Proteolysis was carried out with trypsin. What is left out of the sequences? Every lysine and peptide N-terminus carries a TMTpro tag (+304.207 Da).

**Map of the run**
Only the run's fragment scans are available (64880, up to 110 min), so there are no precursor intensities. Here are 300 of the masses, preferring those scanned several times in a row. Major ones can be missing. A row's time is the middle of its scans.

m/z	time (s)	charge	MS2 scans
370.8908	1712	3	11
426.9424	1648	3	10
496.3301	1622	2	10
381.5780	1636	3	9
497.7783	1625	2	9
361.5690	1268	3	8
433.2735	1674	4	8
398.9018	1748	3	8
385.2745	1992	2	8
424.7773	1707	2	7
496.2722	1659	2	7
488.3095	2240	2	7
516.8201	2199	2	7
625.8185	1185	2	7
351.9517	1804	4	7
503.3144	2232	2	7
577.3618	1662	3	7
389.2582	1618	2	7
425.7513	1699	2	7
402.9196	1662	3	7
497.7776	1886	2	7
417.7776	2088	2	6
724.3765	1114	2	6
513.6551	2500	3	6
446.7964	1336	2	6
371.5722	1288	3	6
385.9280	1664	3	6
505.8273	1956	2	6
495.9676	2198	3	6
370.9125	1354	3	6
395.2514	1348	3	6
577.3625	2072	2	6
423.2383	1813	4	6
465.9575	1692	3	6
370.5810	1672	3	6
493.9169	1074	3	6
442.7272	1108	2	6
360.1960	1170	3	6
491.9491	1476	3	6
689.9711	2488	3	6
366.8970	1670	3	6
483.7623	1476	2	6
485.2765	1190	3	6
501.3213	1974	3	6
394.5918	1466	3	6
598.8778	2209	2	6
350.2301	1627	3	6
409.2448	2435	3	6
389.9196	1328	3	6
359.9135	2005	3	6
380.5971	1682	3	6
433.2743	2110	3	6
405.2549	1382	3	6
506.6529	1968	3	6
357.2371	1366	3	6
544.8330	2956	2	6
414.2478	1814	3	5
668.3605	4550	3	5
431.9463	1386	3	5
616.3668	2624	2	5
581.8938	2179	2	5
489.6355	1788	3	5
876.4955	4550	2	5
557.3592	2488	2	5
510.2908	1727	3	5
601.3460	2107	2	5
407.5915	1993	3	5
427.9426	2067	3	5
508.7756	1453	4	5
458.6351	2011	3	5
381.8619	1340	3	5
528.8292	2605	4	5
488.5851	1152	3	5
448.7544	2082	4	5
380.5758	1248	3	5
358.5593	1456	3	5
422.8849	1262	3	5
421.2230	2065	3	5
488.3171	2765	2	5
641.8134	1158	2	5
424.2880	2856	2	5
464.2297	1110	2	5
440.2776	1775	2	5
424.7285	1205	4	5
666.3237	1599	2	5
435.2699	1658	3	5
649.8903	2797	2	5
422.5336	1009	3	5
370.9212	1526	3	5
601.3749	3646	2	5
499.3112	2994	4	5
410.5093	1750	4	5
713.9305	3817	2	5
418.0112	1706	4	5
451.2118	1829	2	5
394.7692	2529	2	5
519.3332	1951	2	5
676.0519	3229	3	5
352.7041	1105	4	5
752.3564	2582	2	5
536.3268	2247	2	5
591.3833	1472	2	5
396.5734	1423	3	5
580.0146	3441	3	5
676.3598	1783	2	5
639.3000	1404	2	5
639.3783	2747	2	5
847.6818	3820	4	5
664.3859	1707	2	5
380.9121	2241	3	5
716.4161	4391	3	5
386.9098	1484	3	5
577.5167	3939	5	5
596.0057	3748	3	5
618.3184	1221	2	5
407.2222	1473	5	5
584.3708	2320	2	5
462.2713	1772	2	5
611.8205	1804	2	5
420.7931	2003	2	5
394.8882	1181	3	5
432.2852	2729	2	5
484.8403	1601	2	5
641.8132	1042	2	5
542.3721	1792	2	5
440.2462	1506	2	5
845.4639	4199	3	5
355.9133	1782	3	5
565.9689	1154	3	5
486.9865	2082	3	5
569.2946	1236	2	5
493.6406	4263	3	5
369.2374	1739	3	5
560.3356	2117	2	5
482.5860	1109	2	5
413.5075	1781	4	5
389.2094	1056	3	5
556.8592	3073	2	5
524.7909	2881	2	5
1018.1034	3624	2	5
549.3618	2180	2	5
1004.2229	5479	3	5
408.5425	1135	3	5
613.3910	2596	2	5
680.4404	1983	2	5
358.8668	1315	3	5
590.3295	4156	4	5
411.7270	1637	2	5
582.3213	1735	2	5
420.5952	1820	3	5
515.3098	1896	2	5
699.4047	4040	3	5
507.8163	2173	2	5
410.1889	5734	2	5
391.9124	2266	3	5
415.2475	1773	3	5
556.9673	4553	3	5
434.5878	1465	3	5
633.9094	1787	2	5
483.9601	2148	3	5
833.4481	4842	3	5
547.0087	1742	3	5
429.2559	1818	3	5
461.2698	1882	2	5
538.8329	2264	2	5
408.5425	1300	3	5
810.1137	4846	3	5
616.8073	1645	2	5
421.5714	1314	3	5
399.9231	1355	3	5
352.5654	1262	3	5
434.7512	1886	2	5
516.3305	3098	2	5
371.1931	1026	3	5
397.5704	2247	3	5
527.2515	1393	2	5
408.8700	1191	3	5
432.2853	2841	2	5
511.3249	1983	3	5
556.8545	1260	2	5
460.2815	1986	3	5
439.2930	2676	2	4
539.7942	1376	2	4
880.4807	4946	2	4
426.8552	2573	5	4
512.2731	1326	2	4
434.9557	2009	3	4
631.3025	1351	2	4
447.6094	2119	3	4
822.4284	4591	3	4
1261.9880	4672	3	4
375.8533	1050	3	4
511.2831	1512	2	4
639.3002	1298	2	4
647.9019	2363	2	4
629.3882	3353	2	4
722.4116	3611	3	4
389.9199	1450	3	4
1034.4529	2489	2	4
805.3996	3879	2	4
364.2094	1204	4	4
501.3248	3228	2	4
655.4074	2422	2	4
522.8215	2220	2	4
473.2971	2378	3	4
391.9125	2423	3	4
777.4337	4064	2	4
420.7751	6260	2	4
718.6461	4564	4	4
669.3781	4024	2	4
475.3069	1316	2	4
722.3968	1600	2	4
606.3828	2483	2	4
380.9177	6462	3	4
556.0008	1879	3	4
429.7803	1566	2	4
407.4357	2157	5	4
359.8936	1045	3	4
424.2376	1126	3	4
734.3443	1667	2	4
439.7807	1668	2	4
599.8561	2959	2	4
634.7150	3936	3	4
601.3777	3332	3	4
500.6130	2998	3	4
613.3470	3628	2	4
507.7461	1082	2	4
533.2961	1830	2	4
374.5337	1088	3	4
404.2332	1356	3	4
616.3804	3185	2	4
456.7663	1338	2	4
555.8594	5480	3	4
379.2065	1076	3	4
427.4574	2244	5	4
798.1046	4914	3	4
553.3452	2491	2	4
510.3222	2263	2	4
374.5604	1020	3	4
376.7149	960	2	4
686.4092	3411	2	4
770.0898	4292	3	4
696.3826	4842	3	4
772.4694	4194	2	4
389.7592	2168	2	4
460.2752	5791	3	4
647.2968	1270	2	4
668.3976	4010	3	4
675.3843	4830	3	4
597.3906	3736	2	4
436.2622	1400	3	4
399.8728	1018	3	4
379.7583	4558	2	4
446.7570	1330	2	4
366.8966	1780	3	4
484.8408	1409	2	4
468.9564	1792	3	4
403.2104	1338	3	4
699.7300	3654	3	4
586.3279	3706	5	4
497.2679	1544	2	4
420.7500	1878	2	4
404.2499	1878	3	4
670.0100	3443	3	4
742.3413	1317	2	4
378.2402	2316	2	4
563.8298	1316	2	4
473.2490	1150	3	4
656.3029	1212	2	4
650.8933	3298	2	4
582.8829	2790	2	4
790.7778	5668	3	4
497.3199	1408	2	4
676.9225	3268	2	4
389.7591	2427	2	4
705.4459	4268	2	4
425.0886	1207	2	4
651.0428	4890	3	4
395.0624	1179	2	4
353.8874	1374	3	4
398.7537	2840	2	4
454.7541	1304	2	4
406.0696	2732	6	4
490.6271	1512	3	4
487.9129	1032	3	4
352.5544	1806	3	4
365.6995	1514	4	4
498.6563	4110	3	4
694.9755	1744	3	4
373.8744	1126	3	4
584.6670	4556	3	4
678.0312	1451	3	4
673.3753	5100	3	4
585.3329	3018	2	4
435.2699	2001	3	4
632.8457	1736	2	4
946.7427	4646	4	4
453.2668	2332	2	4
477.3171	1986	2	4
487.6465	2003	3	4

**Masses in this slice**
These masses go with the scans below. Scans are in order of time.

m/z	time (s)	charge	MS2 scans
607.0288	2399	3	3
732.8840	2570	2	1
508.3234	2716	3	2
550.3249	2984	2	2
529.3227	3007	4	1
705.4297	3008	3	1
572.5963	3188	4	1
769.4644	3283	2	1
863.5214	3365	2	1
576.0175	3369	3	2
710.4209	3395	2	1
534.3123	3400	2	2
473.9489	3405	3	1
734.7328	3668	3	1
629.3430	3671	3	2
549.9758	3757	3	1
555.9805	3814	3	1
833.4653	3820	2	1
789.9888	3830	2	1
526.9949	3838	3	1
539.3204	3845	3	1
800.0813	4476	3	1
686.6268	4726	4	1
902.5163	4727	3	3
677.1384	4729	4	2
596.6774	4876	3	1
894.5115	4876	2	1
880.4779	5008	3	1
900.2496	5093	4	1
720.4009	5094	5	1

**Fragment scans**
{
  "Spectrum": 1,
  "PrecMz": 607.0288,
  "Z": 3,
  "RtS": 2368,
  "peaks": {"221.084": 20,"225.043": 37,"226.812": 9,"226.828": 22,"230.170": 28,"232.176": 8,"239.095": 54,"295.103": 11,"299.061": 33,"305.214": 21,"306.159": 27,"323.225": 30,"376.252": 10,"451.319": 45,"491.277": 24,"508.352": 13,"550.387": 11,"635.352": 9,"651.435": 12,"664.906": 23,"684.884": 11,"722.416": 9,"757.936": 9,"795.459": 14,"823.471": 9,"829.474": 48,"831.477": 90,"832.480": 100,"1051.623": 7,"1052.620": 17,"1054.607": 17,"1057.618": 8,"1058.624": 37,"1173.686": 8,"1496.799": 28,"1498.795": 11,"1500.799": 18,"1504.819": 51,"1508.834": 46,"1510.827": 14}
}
What it could be: unassigned

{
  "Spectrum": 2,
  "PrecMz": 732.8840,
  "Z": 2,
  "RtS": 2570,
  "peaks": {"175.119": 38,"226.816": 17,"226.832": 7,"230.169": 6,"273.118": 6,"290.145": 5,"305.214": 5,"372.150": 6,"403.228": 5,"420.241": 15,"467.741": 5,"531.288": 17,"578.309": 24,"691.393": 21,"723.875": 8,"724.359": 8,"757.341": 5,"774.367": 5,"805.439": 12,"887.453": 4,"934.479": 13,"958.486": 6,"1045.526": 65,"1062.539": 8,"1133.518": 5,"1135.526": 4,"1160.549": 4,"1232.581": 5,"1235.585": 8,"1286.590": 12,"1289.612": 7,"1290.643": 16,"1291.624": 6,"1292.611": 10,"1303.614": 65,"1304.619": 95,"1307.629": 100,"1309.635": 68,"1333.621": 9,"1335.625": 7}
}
What it could be:
  DSAINEQIDR [0.99]
Fragment annotation:
mz,ion
175.119,y1
273.118,y2-NH3
290.145,y2
305.214,tag ion
372.150,internal-NEQ
403.228,y3
420.241,b1
531.288,y4
578.309,b3
691.393,b4
723.875,precursor-H2O++
724.359,precursor-NH3++
757.341,y6-NH3
774.367,y6
805.439,b5
887.453,y7
934.479,b6
958.486,y8
1045.526,y9
1062.539,b7
1290.643,b9

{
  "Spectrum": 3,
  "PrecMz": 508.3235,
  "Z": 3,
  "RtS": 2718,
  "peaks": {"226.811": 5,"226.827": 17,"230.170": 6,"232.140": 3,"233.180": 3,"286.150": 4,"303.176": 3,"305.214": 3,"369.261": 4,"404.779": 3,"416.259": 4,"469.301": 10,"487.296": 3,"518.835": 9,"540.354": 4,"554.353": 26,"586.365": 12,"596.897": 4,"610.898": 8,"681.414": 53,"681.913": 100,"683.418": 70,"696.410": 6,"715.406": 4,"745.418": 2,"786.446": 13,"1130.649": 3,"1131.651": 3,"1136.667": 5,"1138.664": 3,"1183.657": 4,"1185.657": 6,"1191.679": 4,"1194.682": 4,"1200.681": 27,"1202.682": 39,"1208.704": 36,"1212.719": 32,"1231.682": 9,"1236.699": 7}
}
What it could be:
  KAEVAIAGR [0.99]
Fragment annotation:
mz,ion
232.140,y2
286.150,y3-NH3
303.176,y3
305.214,tag ion
369.261,b1++
404.779,b2++
416.259,y4
469.301,b3++
487.296,y5
518.835,b4++
554.353,b5++
586.365,y6
610.898,b6++
715.406,y7
786.446,y8

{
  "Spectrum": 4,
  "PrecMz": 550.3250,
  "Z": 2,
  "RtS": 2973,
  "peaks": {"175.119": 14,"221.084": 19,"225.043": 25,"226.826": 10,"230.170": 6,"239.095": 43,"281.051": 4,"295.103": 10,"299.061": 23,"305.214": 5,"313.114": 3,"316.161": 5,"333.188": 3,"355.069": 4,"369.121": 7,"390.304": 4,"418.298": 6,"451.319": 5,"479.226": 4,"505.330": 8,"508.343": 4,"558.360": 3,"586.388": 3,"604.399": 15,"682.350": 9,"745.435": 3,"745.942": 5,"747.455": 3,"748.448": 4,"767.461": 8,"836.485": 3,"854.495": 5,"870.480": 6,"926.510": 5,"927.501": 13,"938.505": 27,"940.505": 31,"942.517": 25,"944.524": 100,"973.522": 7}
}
What it could be:
  ISVYSAR [0.99]
Fragment annotation:
mz,ion
175.119,y1
305.214,tag ion
316.161,y3-NH3
333.188,y3
390.304,a1
418.298,b1
479.226,y4-NH3
505.330,b2
586.388,b3-H2O
604.399,b3
682.350,y6
767.461,b4
836.485,b5-H2O
854.495,b5

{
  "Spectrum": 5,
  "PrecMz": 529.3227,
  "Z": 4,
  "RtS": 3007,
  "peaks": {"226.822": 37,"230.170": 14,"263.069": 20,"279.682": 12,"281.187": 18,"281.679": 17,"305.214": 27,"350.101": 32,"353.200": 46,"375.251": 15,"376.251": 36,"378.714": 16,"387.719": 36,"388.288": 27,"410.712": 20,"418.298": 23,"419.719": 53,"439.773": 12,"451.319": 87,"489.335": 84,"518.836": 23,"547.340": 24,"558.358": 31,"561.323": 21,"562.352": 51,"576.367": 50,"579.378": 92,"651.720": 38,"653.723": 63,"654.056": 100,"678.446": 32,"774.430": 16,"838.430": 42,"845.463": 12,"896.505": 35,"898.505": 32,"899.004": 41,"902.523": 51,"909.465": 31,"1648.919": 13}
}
What it could be:
  IKADAEEAARK [0.99]
Fragment annotation:
mz,ion
226.822,y3+++
305.214,tag ion
375.251,y4++
418.298,b1
439.773,y5++
451.319,y1
518.836,b4++

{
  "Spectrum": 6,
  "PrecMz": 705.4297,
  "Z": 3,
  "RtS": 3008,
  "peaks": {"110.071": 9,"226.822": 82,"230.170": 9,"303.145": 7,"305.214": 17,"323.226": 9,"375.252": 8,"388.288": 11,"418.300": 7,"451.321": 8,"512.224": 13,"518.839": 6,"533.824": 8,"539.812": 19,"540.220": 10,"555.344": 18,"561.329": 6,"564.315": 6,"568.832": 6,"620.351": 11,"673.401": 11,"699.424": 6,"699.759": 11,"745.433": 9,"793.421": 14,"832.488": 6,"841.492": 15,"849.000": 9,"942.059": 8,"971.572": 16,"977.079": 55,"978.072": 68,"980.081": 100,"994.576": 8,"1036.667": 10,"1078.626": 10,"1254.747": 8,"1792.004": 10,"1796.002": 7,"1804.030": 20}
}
The same neutral mass as scan 5, in a different charge state and at about the same time. Recurring here: that scan's b1, b4++, y1 and y4++.
What it could be:
  IKADAEEAARK [0.90]
Fragment annotation:
mz,ion
305.214,tag ion
375.252,y4++
418.300,b1
451.321,y1
518.839,b4++
539.812,y7++
699.424,precursor-H2O+++
699.759,precursor-NH3+++
745.433,b9-H2O++
832.488,b10++
849.000,y10++
1036.667,b4
1078.626,y7

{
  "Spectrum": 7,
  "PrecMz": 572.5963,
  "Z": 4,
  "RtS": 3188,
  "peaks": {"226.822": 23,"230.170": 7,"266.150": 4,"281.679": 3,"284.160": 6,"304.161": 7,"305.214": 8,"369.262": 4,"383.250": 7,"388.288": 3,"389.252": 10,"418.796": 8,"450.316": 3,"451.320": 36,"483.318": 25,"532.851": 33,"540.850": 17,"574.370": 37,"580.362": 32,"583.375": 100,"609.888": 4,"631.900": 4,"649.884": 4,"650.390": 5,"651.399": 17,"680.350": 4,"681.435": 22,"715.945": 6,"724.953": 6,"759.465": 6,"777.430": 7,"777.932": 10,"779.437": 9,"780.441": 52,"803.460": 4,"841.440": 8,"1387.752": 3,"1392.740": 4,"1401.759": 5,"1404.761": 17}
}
What it could be:
  KVEVTPVSSTAEK [0.99]
Fragment annotation:
mz,ion
266.150,internal-PVS-H2O
281.679,y2-H2O++
284.160,internal-PVS
305.214,tag ion
369.262,b1++
418.796,b2++
451.320,y1
483.318,b3++
532.851,b4++
574.370,b5-H2O++
580.362,y2
583.375,b5++
631.900,b6++
651.399,y3
681.435,b7++
715.945,b8-H2O++
724.953,b8++
759.465,b9-H2O++

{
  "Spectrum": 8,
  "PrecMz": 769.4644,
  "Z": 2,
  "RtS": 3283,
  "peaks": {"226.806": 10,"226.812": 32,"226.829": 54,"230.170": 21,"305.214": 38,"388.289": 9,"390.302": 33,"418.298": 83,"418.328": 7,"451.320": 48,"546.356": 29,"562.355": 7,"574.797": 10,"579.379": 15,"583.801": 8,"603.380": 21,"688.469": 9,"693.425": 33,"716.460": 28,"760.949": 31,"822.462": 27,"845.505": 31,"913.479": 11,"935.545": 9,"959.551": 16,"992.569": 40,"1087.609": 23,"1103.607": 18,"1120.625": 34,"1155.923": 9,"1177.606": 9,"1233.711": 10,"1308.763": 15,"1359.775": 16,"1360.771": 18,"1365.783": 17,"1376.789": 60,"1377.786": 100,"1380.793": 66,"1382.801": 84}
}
What it could be:
  IQGLENQK [0.99]
Fragment annotation:
mz,ion
305.214,tag ion
390.302,a1
418.298,b1
451.320,y1
546.356,b2
562.355,y2-NH3
579.379,y2
603.380,b3
688.469,a4
693.425,y3
716.460,b4
760.949,precursor-NH3++
822.462,y4
845.505,b5
935.545,y5
959.551,b6
992.569,y6
1087.609,b7
1103.607,y7-NH3
1120.625,y7

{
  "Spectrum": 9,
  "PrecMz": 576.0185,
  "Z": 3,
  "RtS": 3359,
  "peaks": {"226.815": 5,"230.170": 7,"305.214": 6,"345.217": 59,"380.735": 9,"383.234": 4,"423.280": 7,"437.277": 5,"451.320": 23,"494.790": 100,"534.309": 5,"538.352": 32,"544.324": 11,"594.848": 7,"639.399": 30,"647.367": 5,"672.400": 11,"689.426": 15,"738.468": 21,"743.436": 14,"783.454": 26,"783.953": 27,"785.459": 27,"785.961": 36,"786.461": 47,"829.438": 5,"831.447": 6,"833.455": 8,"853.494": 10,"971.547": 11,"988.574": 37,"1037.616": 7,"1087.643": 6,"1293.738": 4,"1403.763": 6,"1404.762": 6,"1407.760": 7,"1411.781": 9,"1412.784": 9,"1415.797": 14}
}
What it could be:
  RIDAIDVTSK [0.99]
Fragment annotation:
mz,ion
305.214,tag ion
345.217,b3++
380.735,b4++
437.277,b5++
451.320,y1
494.790,b6++
538.352,y2
544.324,b7++
594.848,b8++
639.399,y3
672.400,b3-NH3
689.426,b3
738.468,y4
743.436,b4-NH3
853.494,y5
971.547,b6-NH3
988.574,b6
1037.616,y7
1087.643,b7

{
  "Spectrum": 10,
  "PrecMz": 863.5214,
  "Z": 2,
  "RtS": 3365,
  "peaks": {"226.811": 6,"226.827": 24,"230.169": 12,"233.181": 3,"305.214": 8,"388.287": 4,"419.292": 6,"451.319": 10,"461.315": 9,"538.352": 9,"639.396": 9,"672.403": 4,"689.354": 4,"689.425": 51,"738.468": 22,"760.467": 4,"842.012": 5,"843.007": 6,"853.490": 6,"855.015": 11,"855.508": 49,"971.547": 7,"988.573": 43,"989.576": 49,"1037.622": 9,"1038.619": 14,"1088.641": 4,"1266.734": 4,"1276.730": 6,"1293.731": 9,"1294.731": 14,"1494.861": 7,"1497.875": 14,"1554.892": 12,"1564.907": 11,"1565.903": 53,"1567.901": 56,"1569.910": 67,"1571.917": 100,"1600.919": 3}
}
Same neutral mass as scan 9, in a different charge state and at about the same time. The peaks in common include scan 9's b3, b6, y1, y2, y3, y4, y5 and y7.
What it could be:
  RIDAIDVTSK [0.99]
Fragment annotation:
mz,ion
305.214,tag ion
451.319,y1
461.315,b1
538.352,y2
639.396,y3
672.403,b3-NH3
689.425,b3
738.468,y4
760.467,b4
853.490,y5
855.015,precursor-NH3++
971.547,b6-NH3
988.573,b6
989.576,b6 isotope
1037.622,y7

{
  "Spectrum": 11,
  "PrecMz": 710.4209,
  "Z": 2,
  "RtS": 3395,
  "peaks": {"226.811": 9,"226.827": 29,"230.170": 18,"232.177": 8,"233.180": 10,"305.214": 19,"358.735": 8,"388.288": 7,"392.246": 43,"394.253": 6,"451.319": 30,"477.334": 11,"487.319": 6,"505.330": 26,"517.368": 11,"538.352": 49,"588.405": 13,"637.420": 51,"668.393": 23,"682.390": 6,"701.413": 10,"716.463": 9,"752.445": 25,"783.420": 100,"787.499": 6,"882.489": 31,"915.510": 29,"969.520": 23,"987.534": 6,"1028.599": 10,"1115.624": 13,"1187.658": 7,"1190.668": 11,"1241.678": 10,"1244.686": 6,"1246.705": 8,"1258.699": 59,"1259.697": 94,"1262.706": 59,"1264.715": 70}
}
What it could be:
  SIYDVSK [0.99]
Fragment annotation:
mz,ion
305.214,tag ion
392.246,b1
451.319,y1
477.334,a2
487.319,b2-H2O
505.330,b2
538.352,y2
637.420,y3
668.393,b3
701.413,precursor-H2O++
752.445,y4
783.420,b4
882.489,b5
915.510,y5
969.520,b6
1028.599,y6

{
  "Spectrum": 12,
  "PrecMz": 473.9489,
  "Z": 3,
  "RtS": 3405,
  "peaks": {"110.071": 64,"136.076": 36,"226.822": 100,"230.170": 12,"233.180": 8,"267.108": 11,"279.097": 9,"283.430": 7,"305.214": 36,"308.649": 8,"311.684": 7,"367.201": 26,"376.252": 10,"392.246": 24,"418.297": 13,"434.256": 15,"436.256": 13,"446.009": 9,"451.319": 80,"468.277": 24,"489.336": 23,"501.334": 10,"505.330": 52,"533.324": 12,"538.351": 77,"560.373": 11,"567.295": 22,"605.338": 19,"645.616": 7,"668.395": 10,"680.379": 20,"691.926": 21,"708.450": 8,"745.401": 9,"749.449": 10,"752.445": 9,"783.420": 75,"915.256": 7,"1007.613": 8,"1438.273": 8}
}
The same neutral mass as scan 11, at another charge and at about the same time. Recurring here: scan 11's b1, b2, b3, b4, y1, y2 and y4.
What it could be:
  SIYDVSK [0.99]
Fragment annotation:
mz,ion
136.076,immonium Y
279.097,internal-YD
305.214,tag ion
392.246,b1
451.319,y1
468.277,precursor-NH3+++
505.330,b2
538.351,y2
668.395,b3
752.445,y4
783.420,b4

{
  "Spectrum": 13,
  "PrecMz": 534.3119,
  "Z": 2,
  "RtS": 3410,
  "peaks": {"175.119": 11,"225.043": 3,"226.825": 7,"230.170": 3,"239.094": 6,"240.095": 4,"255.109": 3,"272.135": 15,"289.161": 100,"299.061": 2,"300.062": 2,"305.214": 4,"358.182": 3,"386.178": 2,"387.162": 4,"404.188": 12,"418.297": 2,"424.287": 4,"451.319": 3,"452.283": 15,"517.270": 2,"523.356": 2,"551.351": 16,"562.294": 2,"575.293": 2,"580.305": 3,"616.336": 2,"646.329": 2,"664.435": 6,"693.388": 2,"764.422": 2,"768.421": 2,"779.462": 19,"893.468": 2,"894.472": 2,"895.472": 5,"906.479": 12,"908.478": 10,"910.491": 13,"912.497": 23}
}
What it could be: no reliable match

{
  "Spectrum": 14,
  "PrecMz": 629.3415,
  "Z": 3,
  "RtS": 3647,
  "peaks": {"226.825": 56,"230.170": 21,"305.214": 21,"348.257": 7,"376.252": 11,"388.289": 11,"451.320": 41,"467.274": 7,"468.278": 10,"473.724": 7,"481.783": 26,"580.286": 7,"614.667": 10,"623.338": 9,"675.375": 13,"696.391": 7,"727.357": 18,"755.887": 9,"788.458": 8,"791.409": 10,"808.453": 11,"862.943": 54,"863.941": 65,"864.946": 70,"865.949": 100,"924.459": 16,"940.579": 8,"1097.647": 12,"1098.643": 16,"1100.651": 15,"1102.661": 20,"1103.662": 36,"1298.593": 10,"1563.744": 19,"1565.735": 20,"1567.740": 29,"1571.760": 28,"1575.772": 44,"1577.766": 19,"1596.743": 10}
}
What it could be:
  ATSTSGDTLFQK with a sodium ion in place of a proton (+21.982 Da) (unlocalised) [0.30]
Fragment annotation:
mz,ion
305.214,tag ion
348.257,a1
376.252,b1
451.320,y1
623.338,precursor-H2O+++
755.887,y11++
791.409,b6-H2O
940.579,y5

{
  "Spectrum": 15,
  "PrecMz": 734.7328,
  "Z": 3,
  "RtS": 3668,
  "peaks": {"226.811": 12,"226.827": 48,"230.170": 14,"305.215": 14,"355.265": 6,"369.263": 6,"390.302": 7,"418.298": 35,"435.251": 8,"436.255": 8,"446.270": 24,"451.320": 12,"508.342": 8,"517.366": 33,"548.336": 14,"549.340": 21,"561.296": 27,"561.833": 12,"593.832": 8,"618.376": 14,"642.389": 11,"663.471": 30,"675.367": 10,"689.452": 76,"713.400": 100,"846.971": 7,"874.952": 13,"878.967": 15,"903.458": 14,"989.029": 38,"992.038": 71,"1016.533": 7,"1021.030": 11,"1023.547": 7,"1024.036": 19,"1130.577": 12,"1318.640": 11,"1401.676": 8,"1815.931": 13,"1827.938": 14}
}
What it could be:
  KM[Oxidation]GMNIINDDITGR [0.90]
  KMGM[Oxidation]NIINDDITGR [0.05]
Fragment annotation, taking the likeliest candidate:
mz,ion
305.215,tag ion
369.263,b1++
446.270,y4
561.296,y5
593.832,b5++
713.400,precursor-CH4SO+++
878.967,b10++
903.458,y8
1016.533,y9
1130.577,y10
1318.640,y12
1401.676,y13-CH4SO

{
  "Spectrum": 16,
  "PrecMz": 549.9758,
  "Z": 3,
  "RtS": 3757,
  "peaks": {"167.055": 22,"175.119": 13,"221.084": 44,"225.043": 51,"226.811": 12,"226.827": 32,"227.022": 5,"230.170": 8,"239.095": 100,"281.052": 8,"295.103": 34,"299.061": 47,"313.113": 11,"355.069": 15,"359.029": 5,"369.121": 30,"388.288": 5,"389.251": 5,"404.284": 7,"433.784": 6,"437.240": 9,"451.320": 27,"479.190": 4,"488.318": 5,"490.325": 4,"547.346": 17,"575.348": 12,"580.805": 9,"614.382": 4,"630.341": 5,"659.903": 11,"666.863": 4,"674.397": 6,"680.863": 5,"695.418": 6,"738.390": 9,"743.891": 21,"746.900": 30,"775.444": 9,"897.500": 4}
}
What it could be:
  SLRD[Dehydrated]DTWVTLR [0.15]
  SLRDD[Dehydrated]TWVTLR [0.15]
  S[Dehydrated]LRDDTWVTLR [0.10]
Fragment annotation, taking the likeliest candidate:
mz,ion
175.119,y1
389.251,y3
437.240,b5++
488.318,y4
580.805,b7++
630.341,b8++
674.397,y5
680.863,b9++
775.444,y6

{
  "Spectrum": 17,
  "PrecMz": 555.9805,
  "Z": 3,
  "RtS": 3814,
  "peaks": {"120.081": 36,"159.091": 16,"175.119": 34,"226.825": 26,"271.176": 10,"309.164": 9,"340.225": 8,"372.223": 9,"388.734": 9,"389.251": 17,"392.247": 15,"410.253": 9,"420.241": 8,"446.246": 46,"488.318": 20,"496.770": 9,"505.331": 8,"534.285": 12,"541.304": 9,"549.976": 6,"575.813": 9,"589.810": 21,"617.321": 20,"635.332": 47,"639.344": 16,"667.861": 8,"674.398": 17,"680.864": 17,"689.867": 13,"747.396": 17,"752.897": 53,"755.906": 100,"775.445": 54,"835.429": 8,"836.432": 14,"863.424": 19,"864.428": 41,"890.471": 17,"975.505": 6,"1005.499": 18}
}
What it could be:
  SLRDDTWVTLR [0.99]
Fragment annotation:
mz,ion
159.091,immonium W
175.119,y1
271.176,y2-NH3
372.223,y3-NH3
388.734,b4++
389.251,y3
392.247,b1
446.246,b5++
488.318,y4
496.770,b6++
505.331,b2
549.976,precursor-H2O+++
589.810,b7++
639.344,b8++
674.398,y5
680.864,b9-H2O++
689.867,b9++
775.445,y6
890.471,y7
975.505,b6-NH3
1005.499,y8

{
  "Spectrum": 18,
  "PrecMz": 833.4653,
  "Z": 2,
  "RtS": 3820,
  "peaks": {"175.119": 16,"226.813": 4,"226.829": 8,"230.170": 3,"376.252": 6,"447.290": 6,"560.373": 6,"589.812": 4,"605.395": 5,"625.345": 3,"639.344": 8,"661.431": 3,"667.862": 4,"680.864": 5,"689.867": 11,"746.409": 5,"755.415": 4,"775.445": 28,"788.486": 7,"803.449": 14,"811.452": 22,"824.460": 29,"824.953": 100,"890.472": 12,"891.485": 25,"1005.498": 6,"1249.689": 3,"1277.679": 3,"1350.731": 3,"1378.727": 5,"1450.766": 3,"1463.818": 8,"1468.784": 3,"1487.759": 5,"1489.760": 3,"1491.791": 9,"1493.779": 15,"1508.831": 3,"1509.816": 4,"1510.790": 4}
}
Same neutral mass as scan 17, in a different charge state and at about the same time. Recurring here: scan 17's b7++, b8++, b9++, y1, y6, y7 and y8.
What it could be:
  SLRDDTWVTLR [0.99]
Fragment annotation:
mz,ion
175.119,y1
589.812,b7++
639.344,b8++
661.431,b3
680.864,b9-H2O++
689.867,b9++
746.409,b10++
775.445,y6
824.460,precursor-H2O++
824.953,precursor-NH3++
890.472,y7
891.485,b5
1005.498,y8
1249.689,a8
1277.679,b8
1350.731,a9
1378.727,b9

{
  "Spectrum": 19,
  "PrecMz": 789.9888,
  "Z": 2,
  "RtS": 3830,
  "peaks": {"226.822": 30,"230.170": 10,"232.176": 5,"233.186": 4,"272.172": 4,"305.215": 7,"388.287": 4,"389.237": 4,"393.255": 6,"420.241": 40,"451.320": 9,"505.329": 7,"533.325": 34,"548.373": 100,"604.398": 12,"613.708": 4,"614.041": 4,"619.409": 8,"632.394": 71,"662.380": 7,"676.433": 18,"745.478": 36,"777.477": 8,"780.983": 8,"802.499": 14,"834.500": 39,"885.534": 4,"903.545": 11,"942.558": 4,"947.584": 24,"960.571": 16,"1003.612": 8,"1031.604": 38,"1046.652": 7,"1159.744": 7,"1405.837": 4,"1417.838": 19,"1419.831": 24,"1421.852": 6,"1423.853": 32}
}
What it could be:
  DLVIGTGAPK [0.99]
Fragment annotation:
mz,ion
305.215,tag ion
420.241,b1
451.320,y1
505.329,a2
533.325,b2
548.373,y2
604.398,a3
619.409,y3
632.394,b3
676.433,y4
745.478,b4
777.477,y5
780.983,precursor-H2O++
802.499,b5
834.500,y6
885.534,b6-H2O
903.545,b6
942.558,b7-H2O
947.584,y7
960.571,b7
1003.612,a8
1031.604,b8
1046.652,y8
1159.744,y9

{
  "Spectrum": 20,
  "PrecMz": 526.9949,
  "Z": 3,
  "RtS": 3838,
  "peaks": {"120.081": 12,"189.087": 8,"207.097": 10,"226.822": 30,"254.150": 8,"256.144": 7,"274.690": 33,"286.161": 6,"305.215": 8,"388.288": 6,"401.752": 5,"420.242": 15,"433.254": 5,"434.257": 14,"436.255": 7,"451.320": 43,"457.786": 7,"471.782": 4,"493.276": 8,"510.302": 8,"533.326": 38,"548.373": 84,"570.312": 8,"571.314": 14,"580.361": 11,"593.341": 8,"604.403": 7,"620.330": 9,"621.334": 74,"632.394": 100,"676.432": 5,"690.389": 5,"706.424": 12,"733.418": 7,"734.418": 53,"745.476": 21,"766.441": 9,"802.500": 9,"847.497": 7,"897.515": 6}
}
The same neutral mass as scan 19, in a different charge state and at about the same time. The peaks in common include scan 19's b1, b2, b3, b4, b5, y1, y2 and y4.
What it could be:
  DLVIGTGAPK [0.99]
Fragment annotation:
mz,ion
274.690,y2++
305.215,tag ion
420.242,b1
451.320,y1
533.326,b2
548.373,y2
604.403,a3
632.394,b3
676.432,y4
745.476,b4
802.500,b5

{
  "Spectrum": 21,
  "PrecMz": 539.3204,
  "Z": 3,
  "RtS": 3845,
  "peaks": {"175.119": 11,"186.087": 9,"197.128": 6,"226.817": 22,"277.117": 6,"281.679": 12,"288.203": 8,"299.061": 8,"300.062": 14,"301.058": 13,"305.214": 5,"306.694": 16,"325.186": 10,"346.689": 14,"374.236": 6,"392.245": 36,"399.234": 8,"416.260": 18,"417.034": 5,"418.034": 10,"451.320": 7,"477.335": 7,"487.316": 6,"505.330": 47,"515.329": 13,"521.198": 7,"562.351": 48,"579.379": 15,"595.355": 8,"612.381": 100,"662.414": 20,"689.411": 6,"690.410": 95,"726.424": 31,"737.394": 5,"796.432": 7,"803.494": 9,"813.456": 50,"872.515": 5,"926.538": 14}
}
What it could be:
  SIGQLSNPVQIR [0.99]
Fragment annotation:
mz,ion
175.119,y1
186.087,internal-GQ
197.128,internal-PV
288.203,y2
305.214,tag ion
306.694,y5++
325.186,internal-PVQ
392.245,b1
399.234,y3-NH3
416.260,y3
477.335,a2
487.316,b2-H2O
505.330,b2
515.329,y4
562.351,b3
595.355,y5-NH3
612.381,y5
662.414,a4
690.410,b4
726.424,y6
796.432,y7-NH3
803.494,b5
813.456,y7
872.515,b6-H2O
926.538,y8

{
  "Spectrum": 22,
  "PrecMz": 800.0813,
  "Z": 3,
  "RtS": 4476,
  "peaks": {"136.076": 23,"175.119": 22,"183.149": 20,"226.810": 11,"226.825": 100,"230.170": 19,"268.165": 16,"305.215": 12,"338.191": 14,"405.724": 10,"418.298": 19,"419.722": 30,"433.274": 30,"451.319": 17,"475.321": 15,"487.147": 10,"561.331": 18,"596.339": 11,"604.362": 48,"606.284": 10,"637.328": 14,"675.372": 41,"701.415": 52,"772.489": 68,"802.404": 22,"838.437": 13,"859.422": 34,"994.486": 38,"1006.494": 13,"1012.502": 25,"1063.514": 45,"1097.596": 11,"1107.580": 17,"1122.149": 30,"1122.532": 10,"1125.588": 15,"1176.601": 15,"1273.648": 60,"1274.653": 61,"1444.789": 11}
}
What it could be:
  QQNYSSLPLGFGPVQSTDR [0.99]
Fragment annotation:
mz,ion
136.076,immonium Y
175.119,y1
268.165,internal-PLG
305.215,tag ion
433.274,b1
561.331,b2
606.284,y5
637.328,y12++
675.372,b3
802.404,y7
838.437,b4
859.422,y8
994.486,b6-H2O
1006.494,y9
1012.502,b6
1063.514,y10
1097.596,a7
1107.580,b7-H2O
1125.588,b7
1176.601,y11
1273.648,y12
1274.653,y12 isotope

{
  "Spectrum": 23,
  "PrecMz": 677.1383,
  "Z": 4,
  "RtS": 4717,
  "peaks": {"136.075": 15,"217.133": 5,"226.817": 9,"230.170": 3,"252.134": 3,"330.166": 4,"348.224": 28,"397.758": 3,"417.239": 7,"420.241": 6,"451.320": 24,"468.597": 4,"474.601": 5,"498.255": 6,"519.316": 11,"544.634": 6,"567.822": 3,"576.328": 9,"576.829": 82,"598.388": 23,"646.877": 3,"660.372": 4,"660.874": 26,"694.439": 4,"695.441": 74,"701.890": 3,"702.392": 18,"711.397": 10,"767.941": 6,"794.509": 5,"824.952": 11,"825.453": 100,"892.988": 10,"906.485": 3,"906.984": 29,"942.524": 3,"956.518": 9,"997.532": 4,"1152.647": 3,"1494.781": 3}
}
What it could be:
  DQGKDPATLDYVVPFK [0.99]
Fragment annotation:
mz,ion
136.075,immonium Y
330.166,internal-TLD
348.224,y3++
397.758,y4++
420.241,b1
451.320,y1
498.255,internal-PATLD
519.316,b4++
567.822,b5-H2O++
576.829,b5++
598.388,y2
660.874,b7++
695.441,y3
702.392,b8-H2O++
711.397,b8++
767.941,b9++
794.509,y4
825.453,b10++
906.984,b11++
956.518,b12++
997.532,b13-NH3++
1152.647,b5

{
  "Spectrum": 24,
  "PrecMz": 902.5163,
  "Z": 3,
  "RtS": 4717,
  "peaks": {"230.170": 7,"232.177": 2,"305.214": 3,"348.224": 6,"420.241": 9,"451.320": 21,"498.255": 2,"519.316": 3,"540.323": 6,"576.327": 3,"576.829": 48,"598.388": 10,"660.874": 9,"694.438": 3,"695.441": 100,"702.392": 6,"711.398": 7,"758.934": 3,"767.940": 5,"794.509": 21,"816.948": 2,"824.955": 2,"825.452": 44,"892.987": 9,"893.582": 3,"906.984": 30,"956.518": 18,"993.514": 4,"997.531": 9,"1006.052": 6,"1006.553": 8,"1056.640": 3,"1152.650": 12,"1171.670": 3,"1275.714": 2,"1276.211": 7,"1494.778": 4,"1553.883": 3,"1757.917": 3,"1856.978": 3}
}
Same neutral mass as scan 23, at another charge and at about the same time. The peaks in common include that scan's b10++, b11++, b12++, y1, y2, y3, y3++ and y4.
What it could be:
  DQGKDPATLDYVVPFK [0.99]
Fragment annotation:
mz,ion
305.214,tag ion
348.224,y3++
420.241,b1
451.320,y1
498.255,internal-PATLD
519.316,b4++
576.829,b5++
598.388,y2
660.874,b7++
695.441,y3
702.392,b8-H2O++
711.398,b8++
758.934,b9-H2O++
767.940,b9++
794.509,y4
825.452,b10++
893.582,y5
906.984,b11++
956.518,b12++
997.531,b13-NH3++
1006.052,b13++
1006.553,b13++ isotope
1056.640,y6
1152.650,b5
1171.670,y7
1553.883,y11

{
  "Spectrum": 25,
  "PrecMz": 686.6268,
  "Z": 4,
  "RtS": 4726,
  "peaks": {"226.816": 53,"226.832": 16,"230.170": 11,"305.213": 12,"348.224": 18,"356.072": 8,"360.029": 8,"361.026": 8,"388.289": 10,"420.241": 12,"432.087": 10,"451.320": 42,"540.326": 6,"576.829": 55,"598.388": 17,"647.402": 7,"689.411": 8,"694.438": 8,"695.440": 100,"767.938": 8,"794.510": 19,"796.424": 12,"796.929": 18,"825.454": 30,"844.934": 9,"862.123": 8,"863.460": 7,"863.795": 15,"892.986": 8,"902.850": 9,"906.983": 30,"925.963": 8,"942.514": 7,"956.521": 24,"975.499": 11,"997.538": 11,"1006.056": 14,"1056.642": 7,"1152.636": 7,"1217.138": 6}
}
Against scan 24, this peptide measures about 37.95 Da heavier. Shared peaks include scan 24's b5++, b9++, y1, y2, y3, y3++, y4 and y6. Moved by the same mass, divided by the ion's charge: scan 24's b11++ to 925.963, b12++ to 975.499.
What it could be:
  DQGKDPATLDYVVPFK, carrying a potassium ion in place of a proton (+37.956 Da) at an undetermined site [0.90]
Fragment annotation:
mz,ion
305.213,tag ion
348.224,y3++
420.241,b1
451.320,y1
576.829,b5++
598.388,y2
695.440,y3
767.938,b9++
794.510,y4
796.424,y11++
796.929,y11++ isotope
844.934,y12-H2O++
925.963,b11++
975.499,b12++
1056.642,y6

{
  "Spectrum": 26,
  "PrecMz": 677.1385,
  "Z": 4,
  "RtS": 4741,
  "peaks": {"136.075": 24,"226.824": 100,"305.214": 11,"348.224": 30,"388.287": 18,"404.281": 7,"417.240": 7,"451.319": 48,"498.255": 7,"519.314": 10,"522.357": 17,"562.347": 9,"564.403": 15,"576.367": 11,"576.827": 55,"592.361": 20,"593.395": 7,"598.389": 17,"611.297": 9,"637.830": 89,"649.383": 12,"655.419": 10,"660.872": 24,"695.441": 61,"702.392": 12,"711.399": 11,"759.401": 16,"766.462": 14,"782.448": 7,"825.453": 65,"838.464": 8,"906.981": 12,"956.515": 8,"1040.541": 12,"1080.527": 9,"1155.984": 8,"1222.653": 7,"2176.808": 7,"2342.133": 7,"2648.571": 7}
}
Same precursor as scan 23 and at about the same time. Recurring here: scan 23's b8++, b10++, b11++, b12++, y1, y2, y3 and y3++.
What it could be:
  DQGKDPATLDYVVPFK [0.99]
Fragment annotation:
mz,ion
136.075,immonium Y
305.214,tag ion
348.224,y3++
451.319,y1
498.255,internal-PATLD
519.314,b4++
576.827,b5++
598.389,y2
660.872,b7++
695.441,y3
702.392,b8-H2O++
711.399,b8++
825.453,b10++
906.981,b11++
956.515,b12++

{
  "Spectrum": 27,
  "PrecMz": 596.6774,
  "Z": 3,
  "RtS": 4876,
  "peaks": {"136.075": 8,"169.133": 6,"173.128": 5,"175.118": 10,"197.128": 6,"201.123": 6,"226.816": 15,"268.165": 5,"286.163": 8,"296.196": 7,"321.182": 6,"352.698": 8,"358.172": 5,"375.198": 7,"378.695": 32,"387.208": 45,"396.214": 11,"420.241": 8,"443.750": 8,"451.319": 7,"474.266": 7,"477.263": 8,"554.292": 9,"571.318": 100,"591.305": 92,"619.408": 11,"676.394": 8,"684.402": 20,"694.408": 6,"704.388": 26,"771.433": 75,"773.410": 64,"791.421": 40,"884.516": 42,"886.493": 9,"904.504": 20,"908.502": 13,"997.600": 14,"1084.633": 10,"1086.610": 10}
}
What it could be:
  DGNISLLSLPVAER [0.99]
Fragment annotation:
mz,ion
169.133,internal-PV-CO
173.128,internal-IS-CO
175.118,y1
197.128,internal-PV
201.123,internal-IS
268.165,internal-PVA
286.163,y5++
358.172,y3-NH3
375.198,y3
420.241,b1
474.266,y4
477.263,b2
554.292,y5-NH3
571.318,y5
591.305,b3
676.394,a4
684.402,y6
704.388,b4
771.433,y7
773.410,b5-H2O
791.421,b5
884.516,y8
886.493,b6-H2O
904.504,b6
997.600,y9
1084.633,y10
1086.610,b8-H2O

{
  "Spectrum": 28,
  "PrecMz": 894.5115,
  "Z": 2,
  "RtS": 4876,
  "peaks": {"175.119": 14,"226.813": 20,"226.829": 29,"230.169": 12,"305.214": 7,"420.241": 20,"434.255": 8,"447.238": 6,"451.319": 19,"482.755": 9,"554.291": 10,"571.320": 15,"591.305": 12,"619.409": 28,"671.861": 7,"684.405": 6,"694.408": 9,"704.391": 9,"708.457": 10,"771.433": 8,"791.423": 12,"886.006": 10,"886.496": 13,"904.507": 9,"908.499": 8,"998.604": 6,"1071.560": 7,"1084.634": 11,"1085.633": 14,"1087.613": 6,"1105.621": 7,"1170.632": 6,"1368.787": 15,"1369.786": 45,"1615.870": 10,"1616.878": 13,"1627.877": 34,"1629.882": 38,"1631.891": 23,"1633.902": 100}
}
Same neutral mass as scan 27, at another charge and at about the same time. Shared peaks include that scan's b4, b5, b6, y1, y5, y6, y7 and y10.
What it could be:
  DGNISLLSLPVAER [0.99]
Fragment annotation:
mz,ion
175.119,y1
305.214,tag ion
420.241,b1
434.255,y8-NH3++
554.291,y5-NH3
571.320,y5
591.305,b3
684.405,y6
704.391,b4
771.433,y7
791.423,b5
886.006,precursor-NH3++
886.496,b6-H2O
904.507,b6
1084.634,y10
1085.633,y10 isotope
1368.787,y13

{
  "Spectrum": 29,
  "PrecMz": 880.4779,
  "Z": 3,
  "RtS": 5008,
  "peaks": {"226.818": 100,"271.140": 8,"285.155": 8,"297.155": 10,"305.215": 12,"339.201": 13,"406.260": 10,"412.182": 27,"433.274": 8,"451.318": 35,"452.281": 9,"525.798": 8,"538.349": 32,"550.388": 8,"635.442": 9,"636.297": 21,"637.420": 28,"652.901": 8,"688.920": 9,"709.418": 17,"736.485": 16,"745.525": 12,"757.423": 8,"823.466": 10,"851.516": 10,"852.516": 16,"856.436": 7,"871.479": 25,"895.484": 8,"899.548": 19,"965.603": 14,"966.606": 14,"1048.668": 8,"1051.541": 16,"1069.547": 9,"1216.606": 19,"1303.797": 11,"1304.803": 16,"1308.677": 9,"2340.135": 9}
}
What it could be:
  TFGVGESSFPAQDIYVVSK [0.99]
Fragment annotation:
mz,ion
297.155,internal-PAQ
305.215,tag ion
406.260,b1
412.182,internal-PAQD
451.318,y1
538.349,y2
637.420,y3
709.418,b4
736.485,y4
895.484,b6
899.548,y5
1051.541,b8-H2O
1069.547,b8
1216.606,b9

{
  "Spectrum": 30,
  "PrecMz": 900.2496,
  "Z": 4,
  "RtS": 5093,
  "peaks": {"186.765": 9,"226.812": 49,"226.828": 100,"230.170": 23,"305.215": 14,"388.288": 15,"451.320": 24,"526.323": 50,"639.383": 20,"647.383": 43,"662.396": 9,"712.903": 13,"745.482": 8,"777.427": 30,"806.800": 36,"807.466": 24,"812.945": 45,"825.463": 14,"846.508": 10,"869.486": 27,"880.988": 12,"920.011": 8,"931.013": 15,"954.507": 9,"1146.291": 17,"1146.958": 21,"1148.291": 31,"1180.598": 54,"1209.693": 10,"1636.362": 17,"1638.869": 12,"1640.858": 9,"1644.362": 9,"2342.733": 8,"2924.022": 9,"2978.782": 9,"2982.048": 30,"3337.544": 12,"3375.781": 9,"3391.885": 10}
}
What it could be:
  AKQDLEMEALTFKPEEWGMK [0.99]
Fragment annotation:
mz,ion
305.215,tag ion
451.320,y1
526.323,b4++
639.383,y3
647.383,b6++
712.903,b7++
777.427,b8++
806.800,b13+++
812.945,b9++
825.463,y4
869.486,b10++
920.011,b11++
931.013,y10++
954.507,y5
1180.598,y7
1209.693,b13++

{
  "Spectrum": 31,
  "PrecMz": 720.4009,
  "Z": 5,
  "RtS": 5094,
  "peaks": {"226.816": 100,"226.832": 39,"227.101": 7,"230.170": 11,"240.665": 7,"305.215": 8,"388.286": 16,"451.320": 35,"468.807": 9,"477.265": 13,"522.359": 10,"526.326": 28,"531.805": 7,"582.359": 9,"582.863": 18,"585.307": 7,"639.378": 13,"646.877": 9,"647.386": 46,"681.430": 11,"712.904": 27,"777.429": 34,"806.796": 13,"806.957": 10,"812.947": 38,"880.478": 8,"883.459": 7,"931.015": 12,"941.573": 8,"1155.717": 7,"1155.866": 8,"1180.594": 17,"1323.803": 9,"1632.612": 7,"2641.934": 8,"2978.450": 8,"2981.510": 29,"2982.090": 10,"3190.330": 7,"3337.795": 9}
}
Same neutral mass as scan 30, at another charge and at about the same time. The peaks in common include that scan's b7++, b8++, b9++, b13+++, y1, y3, y7 and y10++.
What it could be:
  AKQDLEMEALTFKPEEWGMK [0.99]
Fragment annotation:
mz,ion
227.101,internal-PE
305.215,tag ion
451.320,y1
468.807,b3++
526.326,b4++
582.359,y2
582.863,b5++
639.378,y3
647.386,b6++
712.904,b7++
777.429,b8++
806.796,b13+++
806.957,y8++
812.947,b9++
880.478,y9++
931.015,y10++
1180.594,y7

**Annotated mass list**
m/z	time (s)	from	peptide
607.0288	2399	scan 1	not assigned
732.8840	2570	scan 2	DSAINEQIDR
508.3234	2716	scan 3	KAEVAIAGR
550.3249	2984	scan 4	ISVYSAR
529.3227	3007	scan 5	IKADAEEAARK
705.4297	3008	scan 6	IKADAEEAARK
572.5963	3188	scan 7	KVEVTPVSSTAEK
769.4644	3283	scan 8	IQGLENQK
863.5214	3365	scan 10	RIDAIDVTSK
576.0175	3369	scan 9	RIDAIDVTSK
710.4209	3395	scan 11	SIYDVSK
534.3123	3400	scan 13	not assigned
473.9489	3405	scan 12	SIYDVSK
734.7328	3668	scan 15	KM[Oxidation]GMNIINDDITGR (site uncertain)
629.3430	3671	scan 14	ATSTSGDTLFQK, carrying a sodium ion in place of a proton (+21.982 Da) at an undetermined site (only a guess)
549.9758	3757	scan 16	SLRD[Dehydrated]DTWVTLR (only a guess)
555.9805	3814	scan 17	SLRDDTWVTLR
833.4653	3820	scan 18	SLRDDTWVTLR
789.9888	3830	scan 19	DLVIGTGAPK
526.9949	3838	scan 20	DLVIGTGAPK
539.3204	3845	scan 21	SIGQLSNPVQIR
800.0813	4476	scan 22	QQNYSSLPLGFGPVQSTDR
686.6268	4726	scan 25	DQGKDPATLDYVVPFK, carrying a potassium ion in place of a proton (+37.956 Da) at an undetermined site
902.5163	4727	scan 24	DQGKDPATLDYVVPFK
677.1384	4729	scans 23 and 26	DQGKDPATLDYVVPFK
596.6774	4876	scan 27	DGNISLLSLPVAER
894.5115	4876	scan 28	DGNISLLSLPVAER
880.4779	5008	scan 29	TFGVGESSFPAQDIYVVSK
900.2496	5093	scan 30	AKQDLEMEALTFKPEEWGMK
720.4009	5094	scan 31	AKQDLEMEALTFKPEEWGMK